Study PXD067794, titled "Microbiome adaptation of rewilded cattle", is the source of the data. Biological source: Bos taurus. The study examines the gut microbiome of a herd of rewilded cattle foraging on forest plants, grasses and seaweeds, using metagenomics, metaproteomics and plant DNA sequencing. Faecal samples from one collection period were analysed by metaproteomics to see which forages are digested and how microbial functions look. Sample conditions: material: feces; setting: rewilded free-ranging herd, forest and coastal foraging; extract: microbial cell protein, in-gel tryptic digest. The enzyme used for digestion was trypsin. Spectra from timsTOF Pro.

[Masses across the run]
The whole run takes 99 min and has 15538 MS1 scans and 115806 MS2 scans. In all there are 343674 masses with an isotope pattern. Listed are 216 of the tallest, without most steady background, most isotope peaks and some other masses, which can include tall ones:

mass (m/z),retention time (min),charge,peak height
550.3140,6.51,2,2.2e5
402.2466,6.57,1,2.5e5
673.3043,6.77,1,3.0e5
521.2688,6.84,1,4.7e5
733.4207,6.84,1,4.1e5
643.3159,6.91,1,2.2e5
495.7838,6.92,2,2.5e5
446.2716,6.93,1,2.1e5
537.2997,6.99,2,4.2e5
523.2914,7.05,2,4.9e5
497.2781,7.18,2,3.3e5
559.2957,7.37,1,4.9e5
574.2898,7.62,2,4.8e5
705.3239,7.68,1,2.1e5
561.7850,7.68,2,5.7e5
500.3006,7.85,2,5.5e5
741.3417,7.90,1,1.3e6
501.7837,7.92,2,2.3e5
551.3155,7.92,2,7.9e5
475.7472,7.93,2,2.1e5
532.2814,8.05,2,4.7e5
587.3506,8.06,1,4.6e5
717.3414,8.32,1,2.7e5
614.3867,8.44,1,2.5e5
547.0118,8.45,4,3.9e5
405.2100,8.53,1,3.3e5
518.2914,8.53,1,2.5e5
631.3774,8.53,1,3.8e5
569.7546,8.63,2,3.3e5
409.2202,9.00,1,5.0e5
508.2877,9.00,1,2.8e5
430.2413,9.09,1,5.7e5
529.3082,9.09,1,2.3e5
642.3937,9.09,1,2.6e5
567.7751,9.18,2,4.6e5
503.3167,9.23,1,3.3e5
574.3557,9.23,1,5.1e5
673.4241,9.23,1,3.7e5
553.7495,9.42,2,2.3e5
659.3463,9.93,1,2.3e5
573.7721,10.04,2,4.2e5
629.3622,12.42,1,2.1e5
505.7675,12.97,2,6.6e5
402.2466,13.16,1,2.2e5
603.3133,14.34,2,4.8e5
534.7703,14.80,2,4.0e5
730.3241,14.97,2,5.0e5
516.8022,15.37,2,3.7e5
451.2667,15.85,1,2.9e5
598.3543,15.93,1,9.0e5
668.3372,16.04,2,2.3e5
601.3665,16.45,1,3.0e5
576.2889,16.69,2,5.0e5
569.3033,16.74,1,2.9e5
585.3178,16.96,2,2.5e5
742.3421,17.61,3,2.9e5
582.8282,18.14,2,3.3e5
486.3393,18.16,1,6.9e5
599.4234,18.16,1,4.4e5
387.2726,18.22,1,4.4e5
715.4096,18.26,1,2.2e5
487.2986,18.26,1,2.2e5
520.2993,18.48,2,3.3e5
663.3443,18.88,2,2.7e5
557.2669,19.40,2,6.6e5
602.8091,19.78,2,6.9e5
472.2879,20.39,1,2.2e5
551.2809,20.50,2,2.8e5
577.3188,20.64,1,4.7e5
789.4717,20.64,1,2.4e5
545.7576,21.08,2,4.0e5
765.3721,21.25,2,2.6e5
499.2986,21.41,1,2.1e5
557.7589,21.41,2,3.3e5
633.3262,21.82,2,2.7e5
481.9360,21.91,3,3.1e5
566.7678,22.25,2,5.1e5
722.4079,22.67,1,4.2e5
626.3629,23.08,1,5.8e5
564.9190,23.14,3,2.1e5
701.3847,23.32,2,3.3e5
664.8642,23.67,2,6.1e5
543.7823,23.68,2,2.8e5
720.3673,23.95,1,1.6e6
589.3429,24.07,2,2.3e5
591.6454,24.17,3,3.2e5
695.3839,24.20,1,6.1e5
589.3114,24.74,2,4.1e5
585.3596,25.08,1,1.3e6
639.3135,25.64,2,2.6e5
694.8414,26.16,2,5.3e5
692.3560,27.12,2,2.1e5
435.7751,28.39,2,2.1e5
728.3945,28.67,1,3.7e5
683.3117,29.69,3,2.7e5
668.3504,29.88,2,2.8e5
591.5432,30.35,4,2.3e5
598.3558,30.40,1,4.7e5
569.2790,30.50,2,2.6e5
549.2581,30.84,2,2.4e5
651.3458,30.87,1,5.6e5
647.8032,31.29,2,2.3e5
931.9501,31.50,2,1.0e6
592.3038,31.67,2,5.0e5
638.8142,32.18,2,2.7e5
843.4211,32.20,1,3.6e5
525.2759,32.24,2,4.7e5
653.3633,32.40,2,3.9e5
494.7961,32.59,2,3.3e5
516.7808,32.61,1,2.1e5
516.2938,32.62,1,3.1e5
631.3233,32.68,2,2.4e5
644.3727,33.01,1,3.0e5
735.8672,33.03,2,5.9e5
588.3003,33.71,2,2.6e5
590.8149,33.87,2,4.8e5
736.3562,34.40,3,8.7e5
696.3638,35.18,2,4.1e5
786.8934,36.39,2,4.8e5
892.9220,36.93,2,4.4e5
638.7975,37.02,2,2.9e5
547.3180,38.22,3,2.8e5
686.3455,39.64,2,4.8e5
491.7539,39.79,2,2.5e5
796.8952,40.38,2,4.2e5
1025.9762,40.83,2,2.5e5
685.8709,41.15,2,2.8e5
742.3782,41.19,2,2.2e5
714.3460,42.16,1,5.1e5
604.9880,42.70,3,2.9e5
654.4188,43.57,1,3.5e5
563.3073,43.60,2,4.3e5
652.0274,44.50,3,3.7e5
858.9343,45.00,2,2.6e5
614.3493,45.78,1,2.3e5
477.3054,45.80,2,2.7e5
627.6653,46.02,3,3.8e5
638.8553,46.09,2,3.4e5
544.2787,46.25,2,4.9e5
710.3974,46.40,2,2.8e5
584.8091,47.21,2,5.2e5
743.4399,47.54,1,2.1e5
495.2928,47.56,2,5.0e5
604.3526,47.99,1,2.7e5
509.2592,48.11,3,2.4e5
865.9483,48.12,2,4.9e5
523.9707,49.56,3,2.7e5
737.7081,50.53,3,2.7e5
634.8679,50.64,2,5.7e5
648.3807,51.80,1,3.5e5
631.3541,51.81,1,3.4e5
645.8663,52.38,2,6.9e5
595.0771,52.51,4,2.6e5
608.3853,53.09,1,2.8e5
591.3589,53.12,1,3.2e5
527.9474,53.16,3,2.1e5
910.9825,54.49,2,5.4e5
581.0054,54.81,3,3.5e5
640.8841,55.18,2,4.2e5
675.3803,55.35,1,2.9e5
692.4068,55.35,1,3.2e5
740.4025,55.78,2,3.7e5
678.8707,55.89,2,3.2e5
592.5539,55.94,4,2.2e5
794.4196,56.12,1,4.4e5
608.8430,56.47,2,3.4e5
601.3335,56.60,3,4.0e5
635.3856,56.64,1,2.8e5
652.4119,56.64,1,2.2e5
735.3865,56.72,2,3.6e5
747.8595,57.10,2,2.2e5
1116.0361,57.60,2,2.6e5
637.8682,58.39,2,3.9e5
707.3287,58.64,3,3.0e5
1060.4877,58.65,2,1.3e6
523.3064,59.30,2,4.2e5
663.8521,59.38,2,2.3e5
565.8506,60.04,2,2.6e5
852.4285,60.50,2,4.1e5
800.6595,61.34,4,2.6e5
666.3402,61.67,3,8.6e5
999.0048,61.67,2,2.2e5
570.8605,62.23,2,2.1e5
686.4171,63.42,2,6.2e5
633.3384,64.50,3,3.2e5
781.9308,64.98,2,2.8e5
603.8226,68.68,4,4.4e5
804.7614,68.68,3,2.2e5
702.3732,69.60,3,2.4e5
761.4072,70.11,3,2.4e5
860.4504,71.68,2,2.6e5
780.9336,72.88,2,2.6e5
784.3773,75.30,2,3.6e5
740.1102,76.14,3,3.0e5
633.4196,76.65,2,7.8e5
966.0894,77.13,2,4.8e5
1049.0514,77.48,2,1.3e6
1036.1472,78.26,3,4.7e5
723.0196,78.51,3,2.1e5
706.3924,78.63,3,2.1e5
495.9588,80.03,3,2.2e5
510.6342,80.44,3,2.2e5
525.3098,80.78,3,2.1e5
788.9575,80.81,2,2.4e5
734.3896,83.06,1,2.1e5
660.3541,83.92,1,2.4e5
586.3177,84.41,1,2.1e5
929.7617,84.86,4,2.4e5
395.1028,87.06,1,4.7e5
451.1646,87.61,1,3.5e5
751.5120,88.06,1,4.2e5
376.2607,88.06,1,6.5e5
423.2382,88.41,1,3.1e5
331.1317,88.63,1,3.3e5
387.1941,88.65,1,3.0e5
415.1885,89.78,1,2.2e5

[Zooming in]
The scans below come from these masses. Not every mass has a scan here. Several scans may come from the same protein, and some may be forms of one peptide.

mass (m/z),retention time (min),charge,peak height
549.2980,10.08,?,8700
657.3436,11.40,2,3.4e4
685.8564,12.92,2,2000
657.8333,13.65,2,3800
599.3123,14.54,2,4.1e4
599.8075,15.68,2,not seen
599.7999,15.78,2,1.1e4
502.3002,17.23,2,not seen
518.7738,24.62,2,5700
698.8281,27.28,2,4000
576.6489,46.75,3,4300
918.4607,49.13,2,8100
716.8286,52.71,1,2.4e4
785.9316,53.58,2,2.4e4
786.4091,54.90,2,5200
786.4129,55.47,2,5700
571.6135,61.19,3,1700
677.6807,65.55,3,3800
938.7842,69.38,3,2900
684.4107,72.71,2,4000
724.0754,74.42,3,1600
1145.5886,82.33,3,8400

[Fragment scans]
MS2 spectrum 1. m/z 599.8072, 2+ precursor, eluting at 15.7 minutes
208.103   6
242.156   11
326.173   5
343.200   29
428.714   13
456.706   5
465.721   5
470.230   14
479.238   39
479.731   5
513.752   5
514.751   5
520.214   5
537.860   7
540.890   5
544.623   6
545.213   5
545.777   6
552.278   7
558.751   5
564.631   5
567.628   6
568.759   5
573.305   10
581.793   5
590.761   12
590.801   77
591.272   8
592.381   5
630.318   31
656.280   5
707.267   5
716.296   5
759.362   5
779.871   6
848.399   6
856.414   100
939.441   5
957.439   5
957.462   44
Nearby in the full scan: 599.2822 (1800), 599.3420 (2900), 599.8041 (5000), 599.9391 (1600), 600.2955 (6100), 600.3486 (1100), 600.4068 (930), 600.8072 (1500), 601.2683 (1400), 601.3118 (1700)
Peak identities:
- y5+, 630.318
- y6+ +E, 759.362
- y7+ +P, 856.414
- y7++, 428.714
- y8+ +T, 957.462
- y8++, 479.238
- b3+ +LQT, 343.200
- y8-H2O+, 939.441
- y8-H2O++, 470.230
- b3-NH3+, 326.173
- p-H2O++, 590.801
Top hit: LQTPEPTQQ(+0.98)R, 40% or LQTPEPTQ(+0.98)QR, 35% or anything else, 25%

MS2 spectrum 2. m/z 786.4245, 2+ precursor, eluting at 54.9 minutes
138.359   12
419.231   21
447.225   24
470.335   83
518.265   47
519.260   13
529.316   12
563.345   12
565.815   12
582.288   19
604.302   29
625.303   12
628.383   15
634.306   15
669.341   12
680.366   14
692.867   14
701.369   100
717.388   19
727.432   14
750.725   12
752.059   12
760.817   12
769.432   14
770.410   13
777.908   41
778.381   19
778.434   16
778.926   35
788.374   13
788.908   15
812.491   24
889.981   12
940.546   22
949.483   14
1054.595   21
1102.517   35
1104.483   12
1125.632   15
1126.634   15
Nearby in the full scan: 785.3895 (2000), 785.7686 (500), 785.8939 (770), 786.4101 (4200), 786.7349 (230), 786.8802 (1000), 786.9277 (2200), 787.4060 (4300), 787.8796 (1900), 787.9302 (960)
Peak identities:
- y4+, 470.335
- y7+ +DNL, 812.491
- y8+ +Q, 940.546
- y9+ +N, 1054.595
- y10+ +A, 1125.632
- y12++ +FQ(+0.98), 701.369
- b4+, 447.225
- b5+ +A, 518.265
- b10+, 1102.517
- y12-NH3++, 692.867
- a4+, 419.231
- p-NH3++, 777.908
- y10+ 13C, 1126.634
Top hit: AVFQ(+0.98)ANQDNLPILK, 80% or anything else, 20%

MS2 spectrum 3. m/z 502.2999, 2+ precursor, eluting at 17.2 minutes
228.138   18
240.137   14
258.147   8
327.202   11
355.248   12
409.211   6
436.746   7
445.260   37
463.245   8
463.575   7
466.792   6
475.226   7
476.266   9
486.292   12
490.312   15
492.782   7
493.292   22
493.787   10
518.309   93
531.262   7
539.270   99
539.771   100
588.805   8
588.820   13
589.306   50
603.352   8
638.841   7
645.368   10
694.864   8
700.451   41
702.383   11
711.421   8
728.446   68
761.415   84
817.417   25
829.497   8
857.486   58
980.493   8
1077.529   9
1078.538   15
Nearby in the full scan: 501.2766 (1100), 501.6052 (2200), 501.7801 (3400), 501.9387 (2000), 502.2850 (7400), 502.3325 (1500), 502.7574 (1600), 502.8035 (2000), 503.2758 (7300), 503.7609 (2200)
Peak identities:
- y4+, 486.292
- b3+ +RVV, 355.248
- b4+ +Y, 518.309
- b6+ +PL, 728.446
- b7+ +E, 857.486
- y2-H2O+, 258.147
- b6-NH3+, 711.421
- a4+, 490.312
- a6+, 700.451
- a7+, 829.497
- p-H2O++, 493.292
- p-NH3++, 493.787
Top hit: RVVYPLEK, 65% or anything else, 35%

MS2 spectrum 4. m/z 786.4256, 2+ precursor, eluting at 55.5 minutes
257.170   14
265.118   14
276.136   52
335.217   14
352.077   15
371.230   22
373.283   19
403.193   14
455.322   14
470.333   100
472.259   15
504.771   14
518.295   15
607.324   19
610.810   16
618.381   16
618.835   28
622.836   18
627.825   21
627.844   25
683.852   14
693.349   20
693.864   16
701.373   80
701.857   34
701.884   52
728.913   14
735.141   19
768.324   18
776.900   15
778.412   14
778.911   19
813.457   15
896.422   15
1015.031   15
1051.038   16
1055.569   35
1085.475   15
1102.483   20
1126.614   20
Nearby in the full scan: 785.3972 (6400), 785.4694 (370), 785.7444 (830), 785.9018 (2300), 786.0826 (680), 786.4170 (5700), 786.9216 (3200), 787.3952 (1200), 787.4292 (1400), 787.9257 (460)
Peak identities:
- y3+ +ILK, 373.283
- y4+ +P, 470.333
- y9+, 1055.569
- y10+ +A, 1126.614
- y11++ +Q, 627.844
- y12++ +F, 701.373
- y11-H2O++, 618.835
- b10-NH3+, 1085.475
Top hit: AVFQANQ(+0.98)DNLPILK, 35% or AVFQAN(+0.98)QDNLPILK, 35% or AVFQANQDN(+0.98)LPILK, 20%

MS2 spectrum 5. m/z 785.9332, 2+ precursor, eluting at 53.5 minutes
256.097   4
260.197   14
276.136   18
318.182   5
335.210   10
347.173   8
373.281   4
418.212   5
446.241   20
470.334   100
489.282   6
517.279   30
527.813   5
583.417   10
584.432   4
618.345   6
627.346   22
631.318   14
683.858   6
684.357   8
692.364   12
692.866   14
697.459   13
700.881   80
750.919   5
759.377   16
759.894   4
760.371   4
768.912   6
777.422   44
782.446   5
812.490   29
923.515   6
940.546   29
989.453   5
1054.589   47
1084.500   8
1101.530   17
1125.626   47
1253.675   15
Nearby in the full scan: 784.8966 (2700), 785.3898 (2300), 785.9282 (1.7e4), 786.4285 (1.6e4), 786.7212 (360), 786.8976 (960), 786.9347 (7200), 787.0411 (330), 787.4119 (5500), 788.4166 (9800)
Peak identities:
- y2+ +LK, 260.197
- y3+ +I, 373.281
- y4+ +P, 470.334
- y5+ +L, 583.417
- y6+ +N, 697.459
- y7+ +D, 812.490
- y8+ +Q, 940.546
- y9+ +N, 1054.589
- y10+ +A, 1125.626
- y11+ +Q, 1253.675
- y11++, 627.346
- y12++ +F, 700.881
- b3+ +AVF, 318.182
- b4+ +Q, 446.241
- b5+ +A, 517.279
- b6+ +N, 631.318
- b7+ +Q, 759.377
- b10+ +DNL, 1101.530
- y8-NH3+, 923.515
- y11-H2O++, 618.345
- y12-NH3++, 692.364
- b10-NH3+, 1084.500
- a5+, 489.282
- p-NH3++, 777.422
- internal-FQ, 276.136
- internal-FQA, 347.173
- y12-NH3++ 13C, 692.866
Top hit: AVFQANQDNLPILK, 99%

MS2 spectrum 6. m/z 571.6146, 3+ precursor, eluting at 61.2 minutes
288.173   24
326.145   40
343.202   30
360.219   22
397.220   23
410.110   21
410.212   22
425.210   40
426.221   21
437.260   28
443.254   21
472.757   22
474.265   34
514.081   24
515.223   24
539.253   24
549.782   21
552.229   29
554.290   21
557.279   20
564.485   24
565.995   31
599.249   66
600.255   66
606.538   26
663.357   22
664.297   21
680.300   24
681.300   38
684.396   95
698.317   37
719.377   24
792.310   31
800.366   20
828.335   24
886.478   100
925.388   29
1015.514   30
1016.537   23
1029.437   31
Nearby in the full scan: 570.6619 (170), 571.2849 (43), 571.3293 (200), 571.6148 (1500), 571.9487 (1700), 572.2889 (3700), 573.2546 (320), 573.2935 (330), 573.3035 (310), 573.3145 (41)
Peak identities:
- y3+ +NVK, 360.219
- y4+ +N, 474.265
- y6+ +IP, 684.396
- y7+ +W(+15.99), 886.478
- y8+ +E, 1015.514
- b5+, 599.249
- b6+ +V, 698.317
- b8+ +EW(+15.99), 1029.437
- y3-NH3+, 343.202
- y5-NH3+, 554.290
- b6-H2O+, 680.300
- b6-NH3+, 681.300
- internal-PNN, 326.145
- internal-PNNV, 425.210
- internal-YFVE, 539.253
Top hit: NSSYFVEW(+15.99)IPNNVK, 40% or anything else, 60%

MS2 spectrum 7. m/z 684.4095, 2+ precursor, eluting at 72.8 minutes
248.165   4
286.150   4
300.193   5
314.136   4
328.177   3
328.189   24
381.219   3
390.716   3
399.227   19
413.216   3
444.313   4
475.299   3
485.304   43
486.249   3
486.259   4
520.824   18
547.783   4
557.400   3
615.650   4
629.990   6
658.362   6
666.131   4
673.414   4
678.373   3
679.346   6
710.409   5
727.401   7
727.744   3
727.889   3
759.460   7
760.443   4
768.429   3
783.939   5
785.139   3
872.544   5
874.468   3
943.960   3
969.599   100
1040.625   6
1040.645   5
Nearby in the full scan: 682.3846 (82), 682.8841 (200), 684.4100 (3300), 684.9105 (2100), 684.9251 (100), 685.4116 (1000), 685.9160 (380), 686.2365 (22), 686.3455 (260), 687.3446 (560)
Peak identities:
- y4+, 444.313
- y5+ +I, 557.400
- y7+ +SD, 759.460
- y8+ +I, 872.544
- y9+ +P, 969.599
- y9++, 485.304
- y10+ +A, 1040.625
- y10++, 520.824
- b3+ +LDV, 328.189
- b4+ +A, 399.227
- b4-H2O+, 381.219
- b7-H2O+, 678.373
- a3+, 300.193
Top hit: LDVAPISDIIAIK, 99%

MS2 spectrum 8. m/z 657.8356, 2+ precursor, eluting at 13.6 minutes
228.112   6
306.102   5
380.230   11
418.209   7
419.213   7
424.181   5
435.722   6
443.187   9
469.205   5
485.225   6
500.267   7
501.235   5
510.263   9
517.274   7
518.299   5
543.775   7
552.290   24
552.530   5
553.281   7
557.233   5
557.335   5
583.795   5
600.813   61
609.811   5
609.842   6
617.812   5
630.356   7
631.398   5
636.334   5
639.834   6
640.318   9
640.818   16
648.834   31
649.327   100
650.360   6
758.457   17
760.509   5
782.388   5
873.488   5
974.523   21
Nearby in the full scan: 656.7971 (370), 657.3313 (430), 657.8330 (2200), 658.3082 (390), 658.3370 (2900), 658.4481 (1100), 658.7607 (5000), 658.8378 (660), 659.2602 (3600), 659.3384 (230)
Peak identities:
- y3+ +NER, 418.209
- y4+ +V, 517.274
- y5+ +L, 630.356
- y6+ +K, 758.457
- y7+ +D, 873.488
- y8+ +T, 974.523
- y9++ +Q(+0.98), 552.290
- y10++ +P, 600.813
- y9-NH3++, 543.775
- b4-H2O+, 424.181
- p-H2O++, 648.834
- p-NH3++, 649.327
Top hit: NPQ(+0.98)TDKLVNER, 99%

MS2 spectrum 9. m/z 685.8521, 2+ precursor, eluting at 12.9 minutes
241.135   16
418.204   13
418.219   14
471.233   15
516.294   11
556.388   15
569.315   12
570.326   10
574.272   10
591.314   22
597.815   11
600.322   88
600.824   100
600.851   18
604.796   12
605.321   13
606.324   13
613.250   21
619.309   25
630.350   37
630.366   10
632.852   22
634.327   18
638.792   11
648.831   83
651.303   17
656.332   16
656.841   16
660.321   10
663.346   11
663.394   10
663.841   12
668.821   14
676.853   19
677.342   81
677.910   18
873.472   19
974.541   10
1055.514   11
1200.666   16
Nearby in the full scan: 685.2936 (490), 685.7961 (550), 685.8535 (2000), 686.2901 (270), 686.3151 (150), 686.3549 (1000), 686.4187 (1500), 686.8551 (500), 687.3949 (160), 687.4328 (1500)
Relative to scan 8, this peptide measures about 56.03 Da heavier. The peaks in common include that scan's y3+, y5+, y7+ and y8+.
Peak identities:
- y3+ +NER, 418.204
- y5+ +LV, 630.350
- y7+ +DK, 873.472
- y8+ +T, 974.541
- y10++ +PQ, 600.322
- b5+, 613.250
- y10-H2O++, 591.314
- p-H2O++, 676.853
- p-NH3++, 677.342
- y10++ 13C, 600.824
Top hit: (+57.02)-NPQTDKLVNER, 85% or anything else, 15%

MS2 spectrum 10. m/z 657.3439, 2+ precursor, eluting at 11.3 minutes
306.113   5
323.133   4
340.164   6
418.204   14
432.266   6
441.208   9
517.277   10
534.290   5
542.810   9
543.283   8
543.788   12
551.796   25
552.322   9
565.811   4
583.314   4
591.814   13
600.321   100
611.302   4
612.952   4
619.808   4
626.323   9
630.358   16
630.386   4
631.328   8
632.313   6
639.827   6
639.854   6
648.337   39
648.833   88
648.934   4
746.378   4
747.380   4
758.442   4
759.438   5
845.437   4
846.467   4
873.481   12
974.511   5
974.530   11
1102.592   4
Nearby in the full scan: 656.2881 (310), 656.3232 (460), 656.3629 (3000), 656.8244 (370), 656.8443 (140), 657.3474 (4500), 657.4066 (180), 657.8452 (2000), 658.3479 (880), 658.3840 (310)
Against scan 8, the neutral mass is about 0.98 Da lighter. Shared peaks include scan 8's y3+, y4+, y5+, y6+, y7+ and y8+. Moved by the same mass, divided by the ion's charge: scan 8's y9++ to 551.796, y10++ to 600.321.
Peak identities:
- y3+ +NER, 418.204
- y4+ +V, 517.277
- y5+ +L, 630.358
- y6+ +K, 758.442
- y7+ +D, 873.481
- y8+ +T, 974.530
- y9+ +Q, 1102.592
- y9++, 551.796
- y10++ +P, 600.321
- b3+ +NPQ, 340.164
- b4+ +T, 441.208
- y9-NH3++, 543.283
- y10-NH3++, 591.814
- b3-NH3+, 323.133
- p-H2O++, 648.337
- p-NH3++, 648.833
Top hit: NPQTDKLVNER, 99%

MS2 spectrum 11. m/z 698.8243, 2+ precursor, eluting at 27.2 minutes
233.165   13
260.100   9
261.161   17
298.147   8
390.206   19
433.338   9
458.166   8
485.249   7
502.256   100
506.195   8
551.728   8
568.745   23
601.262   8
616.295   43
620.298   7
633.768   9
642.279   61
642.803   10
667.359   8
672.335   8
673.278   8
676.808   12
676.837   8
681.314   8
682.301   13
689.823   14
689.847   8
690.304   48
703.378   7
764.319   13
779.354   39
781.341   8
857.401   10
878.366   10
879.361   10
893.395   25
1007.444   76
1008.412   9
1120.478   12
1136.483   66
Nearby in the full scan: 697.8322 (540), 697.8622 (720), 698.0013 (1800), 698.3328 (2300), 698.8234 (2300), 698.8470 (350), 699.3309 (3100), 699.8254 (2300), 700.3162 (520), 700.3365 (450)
Peak identities:
- y4+, 502.256
- y5+ +N, 616.295
- y6+ +Y, 779.354
- y7+ +N, 893.395
- y8+ +N, 1007.444
- y9+ +E, 1136.483
- y9++, 568.745
- y10++ +F, 642.279
- b2+ +LF, 261.161
- b3+ +E, 390.206
- b6+ +NNY, 781.341
- y10-NH3++, 633.768
- b5-NH3+, 601.262
- b6-NH3+, 764.319
- b7-NH3+, 878.366
- a2+, 233.165
- p-H2O++, 689.823
- p-NH3++, 690.304
- internal-NNYN, 506.195
Top hit: LFENNYNPQ(+0.98)EK, 95%

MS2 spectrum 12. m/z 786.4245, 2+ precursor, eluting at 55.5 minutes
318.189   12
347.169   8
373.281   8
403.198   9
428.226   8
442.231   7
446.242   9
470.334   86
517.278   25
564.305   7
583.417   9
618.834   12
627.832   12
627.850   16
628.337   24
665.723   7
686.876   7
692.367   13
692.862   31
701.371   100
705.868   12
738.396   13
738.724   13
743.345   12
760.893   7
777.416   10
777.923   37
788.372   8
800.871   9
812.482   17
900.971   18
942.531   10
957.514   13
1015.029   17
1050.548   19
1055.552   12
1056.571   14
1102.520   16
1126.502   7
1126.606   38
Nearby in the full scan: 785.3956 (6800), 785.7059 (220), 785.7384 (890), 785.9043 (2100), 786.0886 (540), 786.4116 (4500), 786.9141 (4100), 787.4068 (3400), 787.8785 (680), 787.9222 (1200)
Compared with scan 5, the neutral mass is about 0.98 Da heavier. Shared peaks include that scan's b4+, b5+, y3+, y4+, y5+ and y7+. Shifted by that mass, divided by the ion's charge: that scan's b10+ to 1102.520, y9+ to 1055.552, y10+ to 1126.606, y11++ to 627.832, y12++ to 701.371.
Peak identities:
- y3+ +ILK, 373.281
- y4+ +P, 470.334
- y5+ +L, 583.417
- y7+ +DN, 812.482
- y9+ +NQ(+0.98), 1055.552
- y10+ +A, 1126.606
- y11++ +Q, 627.832
- y12++ +F, 701.371
- b4+, 446.242
- b5+ +A, 517.278
- b10+, 1102.520
- y11-H2O++, 618.834
- y12-H2O++, 692.367
- y12-NH3++, 692.862
- b4-H2O+, 428.226
- b7-NH3+, 743.345
- p-H2O++, 777.416
- p-NH3++, 777.923
- internal-FQA, 347.169
Top hit: AVFQANQ(+0.98)DNLPILK, 65% or AVFQAN(+0.98)QDNLPILK, 35%

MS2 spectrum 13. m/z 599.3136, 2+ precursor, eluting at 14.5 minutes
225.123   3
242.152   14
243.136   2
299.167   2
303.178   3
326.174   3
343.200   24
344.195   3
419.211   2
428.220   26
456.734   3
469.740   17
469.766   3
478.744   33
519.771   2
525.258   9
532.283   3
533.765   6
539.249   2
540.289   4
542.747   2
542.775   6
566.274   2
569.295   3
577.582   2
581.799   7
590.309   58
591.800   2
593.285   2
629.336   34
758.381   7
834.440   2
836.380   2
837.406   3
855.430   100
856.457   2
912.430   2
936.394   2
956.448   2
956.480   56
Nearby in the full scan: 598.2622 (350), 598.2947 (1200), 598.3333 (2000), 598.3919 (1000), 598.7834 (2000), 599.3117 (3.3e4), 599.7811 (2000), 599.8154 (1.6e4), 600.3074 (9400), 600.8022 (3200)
Peak identities:
- y2+ +QR, 303.178
- y4+ +TQ, 532.283
- y5+ +P, 629.336
- y6+ +E, 758.381
- y7+ +P, 855.430
- y7++, 428.220
- y8+ +T, 956.480
- y8++, 478.744
- y9++ +Q, 542.775
- b2+ +LQ, 242.152
- b3+ +T, 343.200
- b5+ +PE, 569.295
- y7-H2O++, 419.211
- y8-H2O++, 469.740
- y9-H2O++, 533.765
- b2-NH3+, 225.123
- b3-NH3+, 326.174
- p-H2O++, 590.309
Top hit: LQTPEPTQQR, 99%

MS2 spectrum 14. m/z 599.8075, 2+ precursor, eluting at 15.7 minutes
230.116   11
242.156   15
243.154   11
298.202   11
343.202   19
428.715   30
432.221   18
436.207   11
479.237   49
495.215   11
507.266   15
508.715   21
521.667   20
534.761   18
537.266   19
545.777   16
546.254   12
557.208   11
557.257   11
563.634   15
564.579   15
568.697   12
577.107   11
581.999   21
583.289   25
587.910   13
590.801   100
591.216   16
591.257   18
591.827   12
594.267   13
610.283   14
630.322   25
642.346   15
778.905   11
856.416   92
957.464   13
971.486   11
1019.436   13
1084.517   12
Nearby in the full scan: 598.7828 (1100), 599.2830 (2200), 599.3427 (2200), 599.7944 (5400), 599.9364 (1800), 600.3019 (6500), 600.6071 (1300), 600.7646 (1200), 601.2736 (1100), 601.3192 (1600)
Peak identities:
- y3+ +QQ(+0.98)R, 432.221
- y5+ +PT, 630.322
- y7+ +PE, 856.416
- y7++, 428.715
- y8+ +T, 957.464
- y8++, 479.237
- b3+ +LQT, 343.202
- p-H2O++, 590.801
- internal-QT, 230.116
Top hit: LQTPEPTQQ(+0.98)R, 25% or LQTPEPTQ(+0.98)QR, 25% or anything else, 50%

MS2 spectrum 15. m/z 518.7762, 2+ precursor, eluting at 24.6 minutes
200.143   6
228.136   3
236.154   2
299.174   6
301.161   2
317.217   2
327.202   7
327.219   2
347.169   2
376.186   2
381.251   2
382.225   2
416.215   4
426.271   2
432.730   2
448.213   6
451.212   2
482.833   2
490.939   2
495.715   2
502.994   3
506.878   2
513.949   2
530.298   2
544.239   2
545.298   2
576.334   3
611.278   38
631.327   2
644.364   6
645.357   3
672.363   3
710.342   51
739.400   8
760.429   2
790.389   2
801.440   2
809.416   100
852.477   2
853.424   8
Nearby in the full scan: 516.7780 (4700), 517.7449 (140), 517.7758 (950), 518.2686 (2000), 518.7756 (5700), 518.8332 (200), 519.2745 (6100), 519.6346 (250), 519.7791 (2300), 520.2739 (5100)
Peak identities:
- y3+ +GDR, 347.169
- y4+ +T, 448.213
- y5+ +Y, 611.278
- y6+ +V, 710.342
- y7+ +V, 809.416
- b2+ +(+57.02)-GI, 228.136
- b3+ +V, 327.202
- b4+ +V, 426.271
- b6-H2O+, 672.363
Top hit: (+57.02)-GIVVYTGDR, 65% or anything else, 35%

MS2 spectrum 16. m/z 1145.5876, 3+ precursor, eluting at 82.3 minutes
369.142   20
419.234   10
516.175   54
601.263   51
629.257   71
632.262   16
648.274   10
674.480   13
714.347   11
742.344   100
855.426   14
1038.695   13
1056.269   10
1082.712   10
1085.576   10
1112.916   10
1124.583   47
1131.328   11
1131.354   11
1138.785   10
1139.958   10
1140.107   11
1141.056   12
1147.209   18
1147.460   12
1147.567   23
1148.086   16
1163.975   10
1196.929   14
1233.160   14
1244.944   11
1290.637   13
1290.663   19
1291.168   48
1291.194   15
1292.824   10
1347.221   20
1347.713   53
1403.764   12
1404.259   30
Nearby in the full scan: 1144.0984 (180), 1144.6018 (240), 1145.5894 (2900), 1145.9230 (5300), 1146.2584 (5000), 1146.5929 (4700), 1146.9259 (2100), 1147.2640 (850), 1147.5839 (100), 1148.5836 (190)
Peak identities:
- y22++, 1233.160
- y23++ +D, 1290.663
- y24++ +L, 1347.221
- y25++ +L, 1403.764
- b4+, 369.142
- b5+ +M(+15.99), 516.175
- b6+ +I, 629.257
- b7+ +L, 742.344
- b8+ +L, 855.426
- a6+, 601.263
- a7+, 714.347
- y23++ 13C, 1291.168
- y24++ 13C, 1347.713
- y25++ 13C, 1404.259
Top hit: (-17.03)-QAADM(+15.99)ILLDDNFASIVTGVEEGRLIFDNLKK, 60% or anything else, 40%

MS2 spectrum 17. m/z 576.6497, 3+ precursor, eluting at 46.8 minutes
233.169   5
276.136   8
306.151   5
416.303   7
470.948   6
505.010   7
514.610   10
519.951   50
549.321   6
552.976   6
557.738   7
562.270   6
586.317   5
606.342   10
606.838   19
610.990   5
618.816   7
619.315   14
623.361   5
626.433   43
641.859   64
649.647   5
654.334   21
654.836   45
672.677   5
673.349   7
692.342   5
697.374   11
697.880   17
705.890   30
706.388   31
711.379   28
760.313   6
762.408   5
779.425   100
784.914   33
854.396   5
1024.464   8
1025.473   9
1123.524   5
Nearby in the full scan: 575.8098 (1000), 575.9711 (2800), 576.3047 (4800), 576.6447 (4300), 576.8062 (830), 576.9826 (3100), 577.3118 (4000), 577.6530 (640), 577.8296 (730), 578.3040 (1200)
Peak identities:
- y3+ +LKR, 416.303
- y5+ +PI, 626.433
- y9++, 549.321
- y10++ +N, 606.342
- y11++ +A, 641.859
- y12++ +Q, 705.890
- y13++ +F, 779.425
- y13+++, 519.951
- y14+++ +V, 552.976
- y12-NH3++, 697.374
- internal-FQ, 276.136
- y12-NH3++ 13C, 697.880
- y12++ 13C, 706.388
Top hit: AVFQANQ(+0.98)DNLPILKR, 70% or AVFQANQDN(+0.98)LPILKR, 20% or AVFQAN(+0.98)QDNLPILKR, 5%

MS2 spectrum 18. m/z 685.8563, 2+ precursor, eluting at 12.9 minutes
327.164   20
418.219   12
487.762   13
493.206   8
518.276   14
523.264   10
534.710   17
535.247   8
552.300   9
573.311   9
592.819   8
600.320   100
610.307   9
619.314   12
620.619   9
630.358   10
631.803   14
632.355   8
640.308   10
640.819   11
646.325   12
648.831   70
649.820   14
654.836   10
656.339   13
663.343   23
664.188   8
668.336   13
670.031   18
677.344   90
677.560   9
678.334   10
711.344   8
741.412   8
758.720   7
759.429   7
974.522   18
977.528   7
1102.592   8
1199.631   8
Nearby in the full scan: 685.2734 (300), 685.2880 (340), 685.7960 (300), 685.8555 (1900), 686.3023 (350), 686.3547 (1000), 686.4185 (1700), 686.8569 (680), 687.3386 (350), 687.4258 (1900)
Peak identities:
- y5+, 630.358
- y8+ +TDK, 974.522
- y8++, 487.762
- y9+ +Q, 1102.592
- y10+ +P, 1199.631
- y10++, 600.320
- y6-NH3+, 741.412
- p-NH3++, 677.344
- internal-PQT, 327.164
Top hit: (+57.02)-NPQTDKLVNER, 35% or anything else, 65%

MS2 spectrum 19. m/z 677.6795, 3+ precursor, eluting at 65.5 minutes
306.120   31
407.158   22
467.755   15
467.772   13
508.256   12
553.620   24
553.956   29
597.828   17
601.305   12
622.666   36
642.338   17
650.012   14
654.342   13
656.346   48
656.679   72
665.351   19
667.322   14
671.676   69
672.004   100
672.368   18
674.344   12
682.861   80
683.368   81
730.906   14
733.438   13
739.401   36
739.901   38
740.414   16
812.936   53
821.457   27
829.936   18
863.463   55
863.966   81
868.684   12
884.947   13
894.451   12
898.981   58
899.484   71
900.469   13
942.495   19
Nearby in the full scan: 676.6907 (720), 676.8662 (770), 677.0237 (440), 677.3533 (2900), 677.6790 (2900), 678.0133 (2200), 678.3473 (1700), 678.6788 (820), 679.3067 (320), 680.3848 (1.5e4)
Peak identities:
- y6+, 821.457
- y7++ +I, 467.772
- y11++, 654.342
- y12++ +G, 682.861
- y13++ +I, 739.401
- y14++ +F, 812.936
- y15++ +T, 863.463
- y16++ +A, 898.981
- y17++ +S, 942.495
- b4+, 407.158
- y12-NH3++, 674.344
- p-CH4SO+++, 656.346
- p-H2O+++, 671.676
- p-NH3+++, 672.004
- p-CH4SO+++ 13C, 656.679
- y12++ 13C, 683.368
- y13++ 13C, 739.901
- y15++ 13C, 863.966
- y16++ 13C, 899.484
Top hit: M(+15.99)SATFIGNSTAIQ(+0.98)ELFKR, 90%

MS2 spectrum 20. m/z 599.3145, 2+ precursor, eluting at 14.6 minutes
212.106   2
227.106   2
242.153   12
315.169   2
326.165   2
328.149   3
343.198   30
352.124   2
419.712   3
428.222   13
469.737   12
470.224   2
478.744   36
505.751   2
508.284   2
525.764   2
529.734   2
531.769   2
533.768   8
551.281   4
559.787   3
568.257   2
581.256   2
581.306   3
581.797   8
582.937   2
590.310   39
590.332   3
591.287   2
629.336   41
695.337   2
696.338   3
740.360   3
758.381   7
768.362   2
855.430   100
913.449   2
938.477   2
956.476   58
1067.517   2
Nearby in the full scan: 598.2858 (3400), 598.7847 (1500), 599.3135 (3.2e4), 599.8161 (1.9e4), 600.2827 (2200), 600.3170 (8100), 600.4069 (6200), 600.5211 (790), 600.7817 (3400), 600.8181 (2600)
Same precursor as scan 13 and at about the same time. The peaks in common include scan 13's b2+, b3+, y5+, y6+, y7+, y7++, y8+ and y8++.
Peak identities:
- y5+, 629.336
- y5++, 315.169
- y6+ +E, 758.381
- y7+ +P, 855.430
- y7++, 428.222
- y8+ +T, 956.476
- y8++, 478.744
- b2+ +LQ, 242.153
- b3+ +T, 343.198
- y6-H2O+, 740.360
- y7-NH3++, 419.712
- y8-H2O+, 938.477
- y8-H2O++, 469.737
- y8-NH3++, 470.224
- y9-NH3+, 1067.517
- y9-H2O++, 533.768
- b5-H2O+, 551.281
- p-H2O++, 590.310
- internal-TPE, 328.149
Top hit: LQTPEPTQQR, 90%

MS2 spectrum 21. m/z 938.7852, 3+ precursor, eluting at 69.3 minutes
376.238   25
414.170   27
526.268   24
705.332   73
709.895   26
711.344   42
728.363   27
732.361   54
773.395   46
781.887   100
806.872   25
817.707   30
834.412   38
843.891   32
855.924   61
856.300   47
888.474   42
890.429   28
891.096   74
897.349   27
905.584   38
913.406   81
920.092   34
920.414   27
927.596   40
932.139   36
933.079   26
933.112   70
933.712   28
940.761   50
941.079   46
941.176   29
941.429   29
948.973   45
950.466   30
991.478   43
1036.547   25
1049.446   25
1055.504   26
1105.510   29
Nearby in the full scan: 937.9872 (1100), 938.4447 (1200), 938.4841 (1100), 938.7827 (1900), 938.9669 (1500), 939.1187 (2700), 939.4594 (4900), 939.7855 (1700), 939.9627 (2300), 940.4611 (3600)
Peak identities: nothing assigned
Top hit: no confident match

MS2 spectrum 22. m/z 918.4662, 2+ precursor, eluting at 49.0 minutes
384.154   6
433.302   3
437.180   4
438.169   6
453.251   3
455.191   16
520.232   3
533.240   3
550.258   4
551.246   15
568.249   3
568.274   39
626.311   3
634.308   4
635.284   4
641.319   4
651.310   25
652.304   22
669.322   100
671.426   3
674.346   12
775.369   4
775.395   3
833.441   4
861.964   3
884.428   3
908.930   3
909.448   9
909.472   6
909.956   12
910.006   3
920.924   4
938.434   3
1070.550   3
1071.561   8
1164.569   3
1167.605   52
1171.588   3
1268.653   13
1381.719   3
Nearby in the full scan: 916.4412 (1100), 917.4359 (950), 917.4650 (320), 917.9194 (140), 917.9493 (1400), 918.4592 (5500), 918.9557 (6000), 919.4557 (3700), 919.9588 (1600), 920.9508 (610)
Peak identities:
- y5+, 674.346
- y6+ +T, 775.395
- y9+ +PPT, 1070.550
- y10+ +P, 1167.605
- y11+ +T, 1268.653
- y12+ +L, 1381.719
- b4+, 384.154
- b5+ +A, 455.191
- b6+ +L, 568.274
- b7+ +T, 669.322
- y11-NH3++, 626.311
- b5-H2O+, 437.180
- b5-NH3+, 438.169
- b6-H2O+, 550.258
- b6-NH3+, 551.246
- b7-H2O+, 651.310
- b7-NH3+, 652.304
- p-H2O++, 909.448
- p-NH3++, 909.956
Top hit: DGPNALTPPPTTPEW(+15.99)VK, 35% or anything else, 65%

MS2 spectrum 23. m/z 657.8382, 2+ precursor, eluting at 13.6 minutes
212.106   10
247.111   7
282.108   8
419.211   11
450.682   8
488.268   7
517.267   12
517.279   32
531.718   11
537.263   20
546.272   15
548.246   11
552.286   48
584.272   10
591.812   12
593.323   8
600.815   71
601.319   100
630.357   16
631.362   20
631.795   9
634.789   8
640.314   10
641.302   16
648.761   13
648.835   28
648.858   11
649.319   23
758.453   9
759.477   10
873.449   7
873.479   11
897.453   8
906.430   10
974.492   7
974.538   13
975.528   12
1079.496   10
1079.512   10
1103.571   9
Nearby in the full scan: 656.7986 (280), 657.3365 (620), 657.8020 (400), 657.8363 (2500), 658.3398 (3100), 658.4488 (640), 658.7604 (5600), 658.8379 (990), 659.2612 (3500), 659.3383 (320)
The same precursor as scan 8 and at about the same time. Recurring here: scan 8's y4+, y5+, y6+, y7+, y8+, y9++ and y10++.
Peak identities:
- y4+, 517.267
- y5+ +L, 630.357
- y6+ +K, 758.453
- y7+ +D, 873.479
- y8+ +T, 974.538
- y9+ +Q(+0.98), 1103.571
- y9++, 552.286
- y10++ +P, 600.815
- b2+ +NP, 212.106
- b8+, 897.453
- y10-H2O++, 591.812
- p-H2O++, 648.835
- p-NH3++, 649.319
- y10++ 13C, 601.319
Top hit: NPQ(+0.98)TDKLVNER, 99%

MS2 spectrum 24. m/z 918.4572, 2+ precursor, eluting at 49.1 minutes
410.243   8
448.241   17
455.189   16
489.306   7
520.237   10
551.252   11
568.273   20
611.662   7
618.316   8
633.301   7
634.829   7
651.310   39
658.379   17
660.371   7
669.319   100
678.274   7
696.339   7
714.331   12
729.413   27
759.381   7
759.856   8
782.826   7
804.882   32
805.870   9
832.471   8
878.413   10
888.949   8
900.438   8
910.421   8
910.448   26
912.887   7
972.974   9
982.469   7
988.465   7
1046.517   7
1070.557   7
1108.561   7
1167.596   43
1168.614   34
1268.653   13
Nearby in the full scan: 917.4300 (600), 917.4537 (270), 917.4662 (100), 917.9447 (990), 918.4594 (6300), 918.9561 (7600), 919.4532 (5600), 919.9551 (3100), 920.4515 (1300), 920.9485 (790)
Peak identities:
- y9+, 1070.557
- y10+ +P, 1167.596
- y11+ +T, 1268.653
- y11++, 634.829
- b5+, 455.189
- b6+ +L, 568.273
- b7+ +T, 669.319
- b6-NH3+, 551.252
- b7-H2O+, 651.310
Top hit: DGPNALTPPPTTPEW(+15.99)VK, 30% or anything else, 70%

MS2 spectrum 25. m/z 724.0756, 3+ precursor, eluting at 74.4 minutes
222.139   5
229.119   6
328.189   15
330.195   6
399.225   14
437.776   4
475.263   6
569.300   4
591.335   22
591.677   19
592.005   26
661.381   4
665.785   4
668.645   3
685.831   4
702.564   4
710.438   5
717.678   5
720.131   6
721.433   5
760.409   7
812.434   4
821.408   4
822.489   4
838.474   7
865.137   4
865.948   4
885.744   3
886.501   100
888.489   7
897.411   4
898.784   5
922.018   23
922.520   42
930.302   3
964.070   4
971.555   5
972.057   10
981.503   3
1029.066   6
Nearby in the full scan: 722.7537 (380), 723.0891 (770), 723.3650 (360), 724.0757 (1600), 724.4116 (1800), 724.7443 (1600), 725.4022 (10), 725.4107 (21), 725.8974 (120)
Against scan 7, the neutral mass is about 802.40 Da heavier. Recurring here: that scan's b3+ and b4+. Shifted by that mass, divided by the ion's charge: that scan's y9++ to 886.501 (y16++ here), y10++ to 922.018 (y17++ here).
Peak identities:
- y7+, 821.408
- y8++ +K, 475.263
- y16++, 886.501
- y17++ +A, 922.018
- y18++ +V, 971.555
- y19++ +D, 1029.066
- b2+ +LD, 229.119
- b3+ +V, 328.189
- b4+ +A, 399.225
- y17++ 13C, 922.520
- y18++ 13C, 972.057
Top hit: LDVAPISDIIAIKSPDTFVR, 90%

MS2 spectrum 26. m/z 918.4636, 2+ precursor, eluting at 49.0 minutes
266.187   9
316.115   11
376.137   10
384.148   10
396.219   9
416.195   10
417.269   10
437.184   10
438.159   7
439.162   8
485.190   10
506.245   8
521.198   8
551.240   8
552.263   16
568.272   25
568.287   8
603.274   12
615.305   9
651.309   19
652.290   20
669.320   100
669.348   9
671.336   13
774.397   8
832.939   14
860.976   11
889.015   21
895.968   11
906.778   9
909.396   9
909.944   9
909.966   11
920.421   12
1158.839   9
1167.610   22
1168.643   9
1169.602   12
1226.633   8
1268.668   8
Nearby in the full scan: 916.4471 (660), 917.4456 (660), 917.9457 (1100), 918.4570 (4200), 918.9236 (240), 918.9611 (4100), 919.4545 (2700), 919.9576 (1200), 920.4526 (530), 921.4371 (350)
Peak identities:
- y10+, 1167.610
- y11+ +T, 1268.668
- b4+, 384.148
- b6+ +AL, 568.272
- b7+ +T, 669.320
- b5-H2O+, 437.184
- b5-NH3+, 438.159
- b6-NH3+, 551.240
- b7-H2O+, 651.309
- b7-NH3+, 652.290
- p-NH3++, 909.944
Top hit: DGPNALTPPPTTPEW(+15.99)VK, 30% or anything else, 70%

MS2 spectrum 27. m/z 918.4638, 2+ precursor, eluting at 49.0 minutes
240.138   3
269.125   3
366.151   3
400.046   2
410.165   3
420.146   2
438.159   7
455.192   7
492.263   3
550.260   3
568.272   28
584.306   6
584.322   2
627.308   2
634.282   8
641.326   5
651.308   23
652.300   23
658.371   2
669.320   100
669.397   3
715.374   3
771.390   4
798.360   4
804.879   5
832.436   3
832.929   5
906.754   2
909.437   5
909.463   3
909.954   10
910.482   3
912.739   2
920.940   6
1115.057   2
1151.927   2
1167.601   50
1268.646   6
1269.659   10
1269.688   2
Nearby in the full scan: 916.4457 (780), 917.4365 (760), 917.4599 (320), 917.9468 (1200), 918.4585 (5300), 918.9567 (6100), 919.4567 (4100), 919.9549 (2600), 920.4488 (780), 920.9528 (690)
Peak identities: nothing assigned
Top hit: unassigned

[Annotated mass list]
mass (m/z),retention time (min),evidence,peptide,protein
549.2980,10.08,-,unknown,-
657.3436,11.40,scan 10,NPQTDKLVNER,ATP1A1 (or a close relative)
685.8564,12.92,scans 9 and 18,(+57.02)-NPQTDKLVNER,ATP1A1 (or a close relative)
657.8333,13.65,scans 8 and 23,NPQ(+0.98)TDKLVNER,ATP1A1 (or a close relative)
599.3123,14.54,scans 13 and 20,LQTPEPTQQR,PRTN3
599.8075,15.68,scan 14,LQTPEPTQQ(+0.98)R (only a guess),"PRTN3, if the peptide is right"
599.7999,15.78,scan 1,LQTPEPTQQ(+0.98)R (only a guess),"PRTN3, if the peptide is right"
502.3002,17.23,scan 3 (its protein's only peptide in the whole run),RVVYPLEK (uncertain),"DKC1, if the peptide is right (rests on one peptide)"
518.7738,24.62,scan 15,(+57.02)-GIVVYTGDR (uncertain),"ATP1A1, if the peptide is right"
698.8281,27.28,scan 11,LFENNYNPQ(+0.98)EK,PRTN3
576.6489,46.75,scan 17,AVFQANQ(+0.98)DNLPILKR (site uncertain),ATP1A1
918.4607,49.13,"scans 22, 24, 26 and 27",DGPNALTPPPTTPEW(+15.99)VK (only a guess),"ATP1A1 (or a close relative), if the peptide is right"
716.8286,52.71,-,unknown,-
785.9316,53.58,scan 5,AVFQANQDNLPILK,ATP1A1
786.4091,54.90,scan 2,AVFQ(+0.98)ANQDNLPILK (uncertain),"ATP1A1, if the peptide is right"
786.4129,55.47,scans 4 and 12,AVFQANQ(+0.98)DNLPILK (site uncertain),ATP1A1
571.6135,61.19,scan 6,NSSYFVEW(+15.99)IPNNVK (only a guess),"TUBB4B (or a close relative), if the peptide is right"
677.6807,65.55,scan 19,M(+15.99)SATFIGNSTAIQ(+0.98)ELFKR,TUBB4B (or a close relative)
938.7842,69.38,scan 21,unknown,-
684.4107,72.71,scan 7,LDVAPISDIIAIK,ETFA
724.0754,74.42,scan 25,LDVAPISDIIAIKSPDTFVR,ETFA
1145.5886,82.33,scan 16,(-17.03)-QAADM(+15.99)ILLDDNFASIVTGVEEGRLIFDNLKK (uncertain),"ATP1A1 (or a close relative), if the peptide is right"

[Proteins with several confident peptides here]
- Scans 4, 5, 8, 9, 10, 12, 17 and 23: 3 peptides of Sodium/potassium-transporting ATPase subunit alpha-1 (ATP1A1, Q08DA1). These scans cover residues 429-443 and 836-846 of its 1021 residues. 1 of the peptides could also come from a close relative. Scans 2, 15, 16, 18, 22, 24 and 26 may belong here too.
- Scans 7 and 25: 2 peptides of Electron transfer flavoprotein subunit alpha (ETFA, F1MWR3). These scans cover residues 127-146 of its 333 residues.
- Scans 11, 13 and 20: 2 peptides of Proteinase 3 (PRTN3, G3MXK8). These scans cover residues 90-99 and 105-115 of its 256 residues. Scans 1 and 14 may belong here too.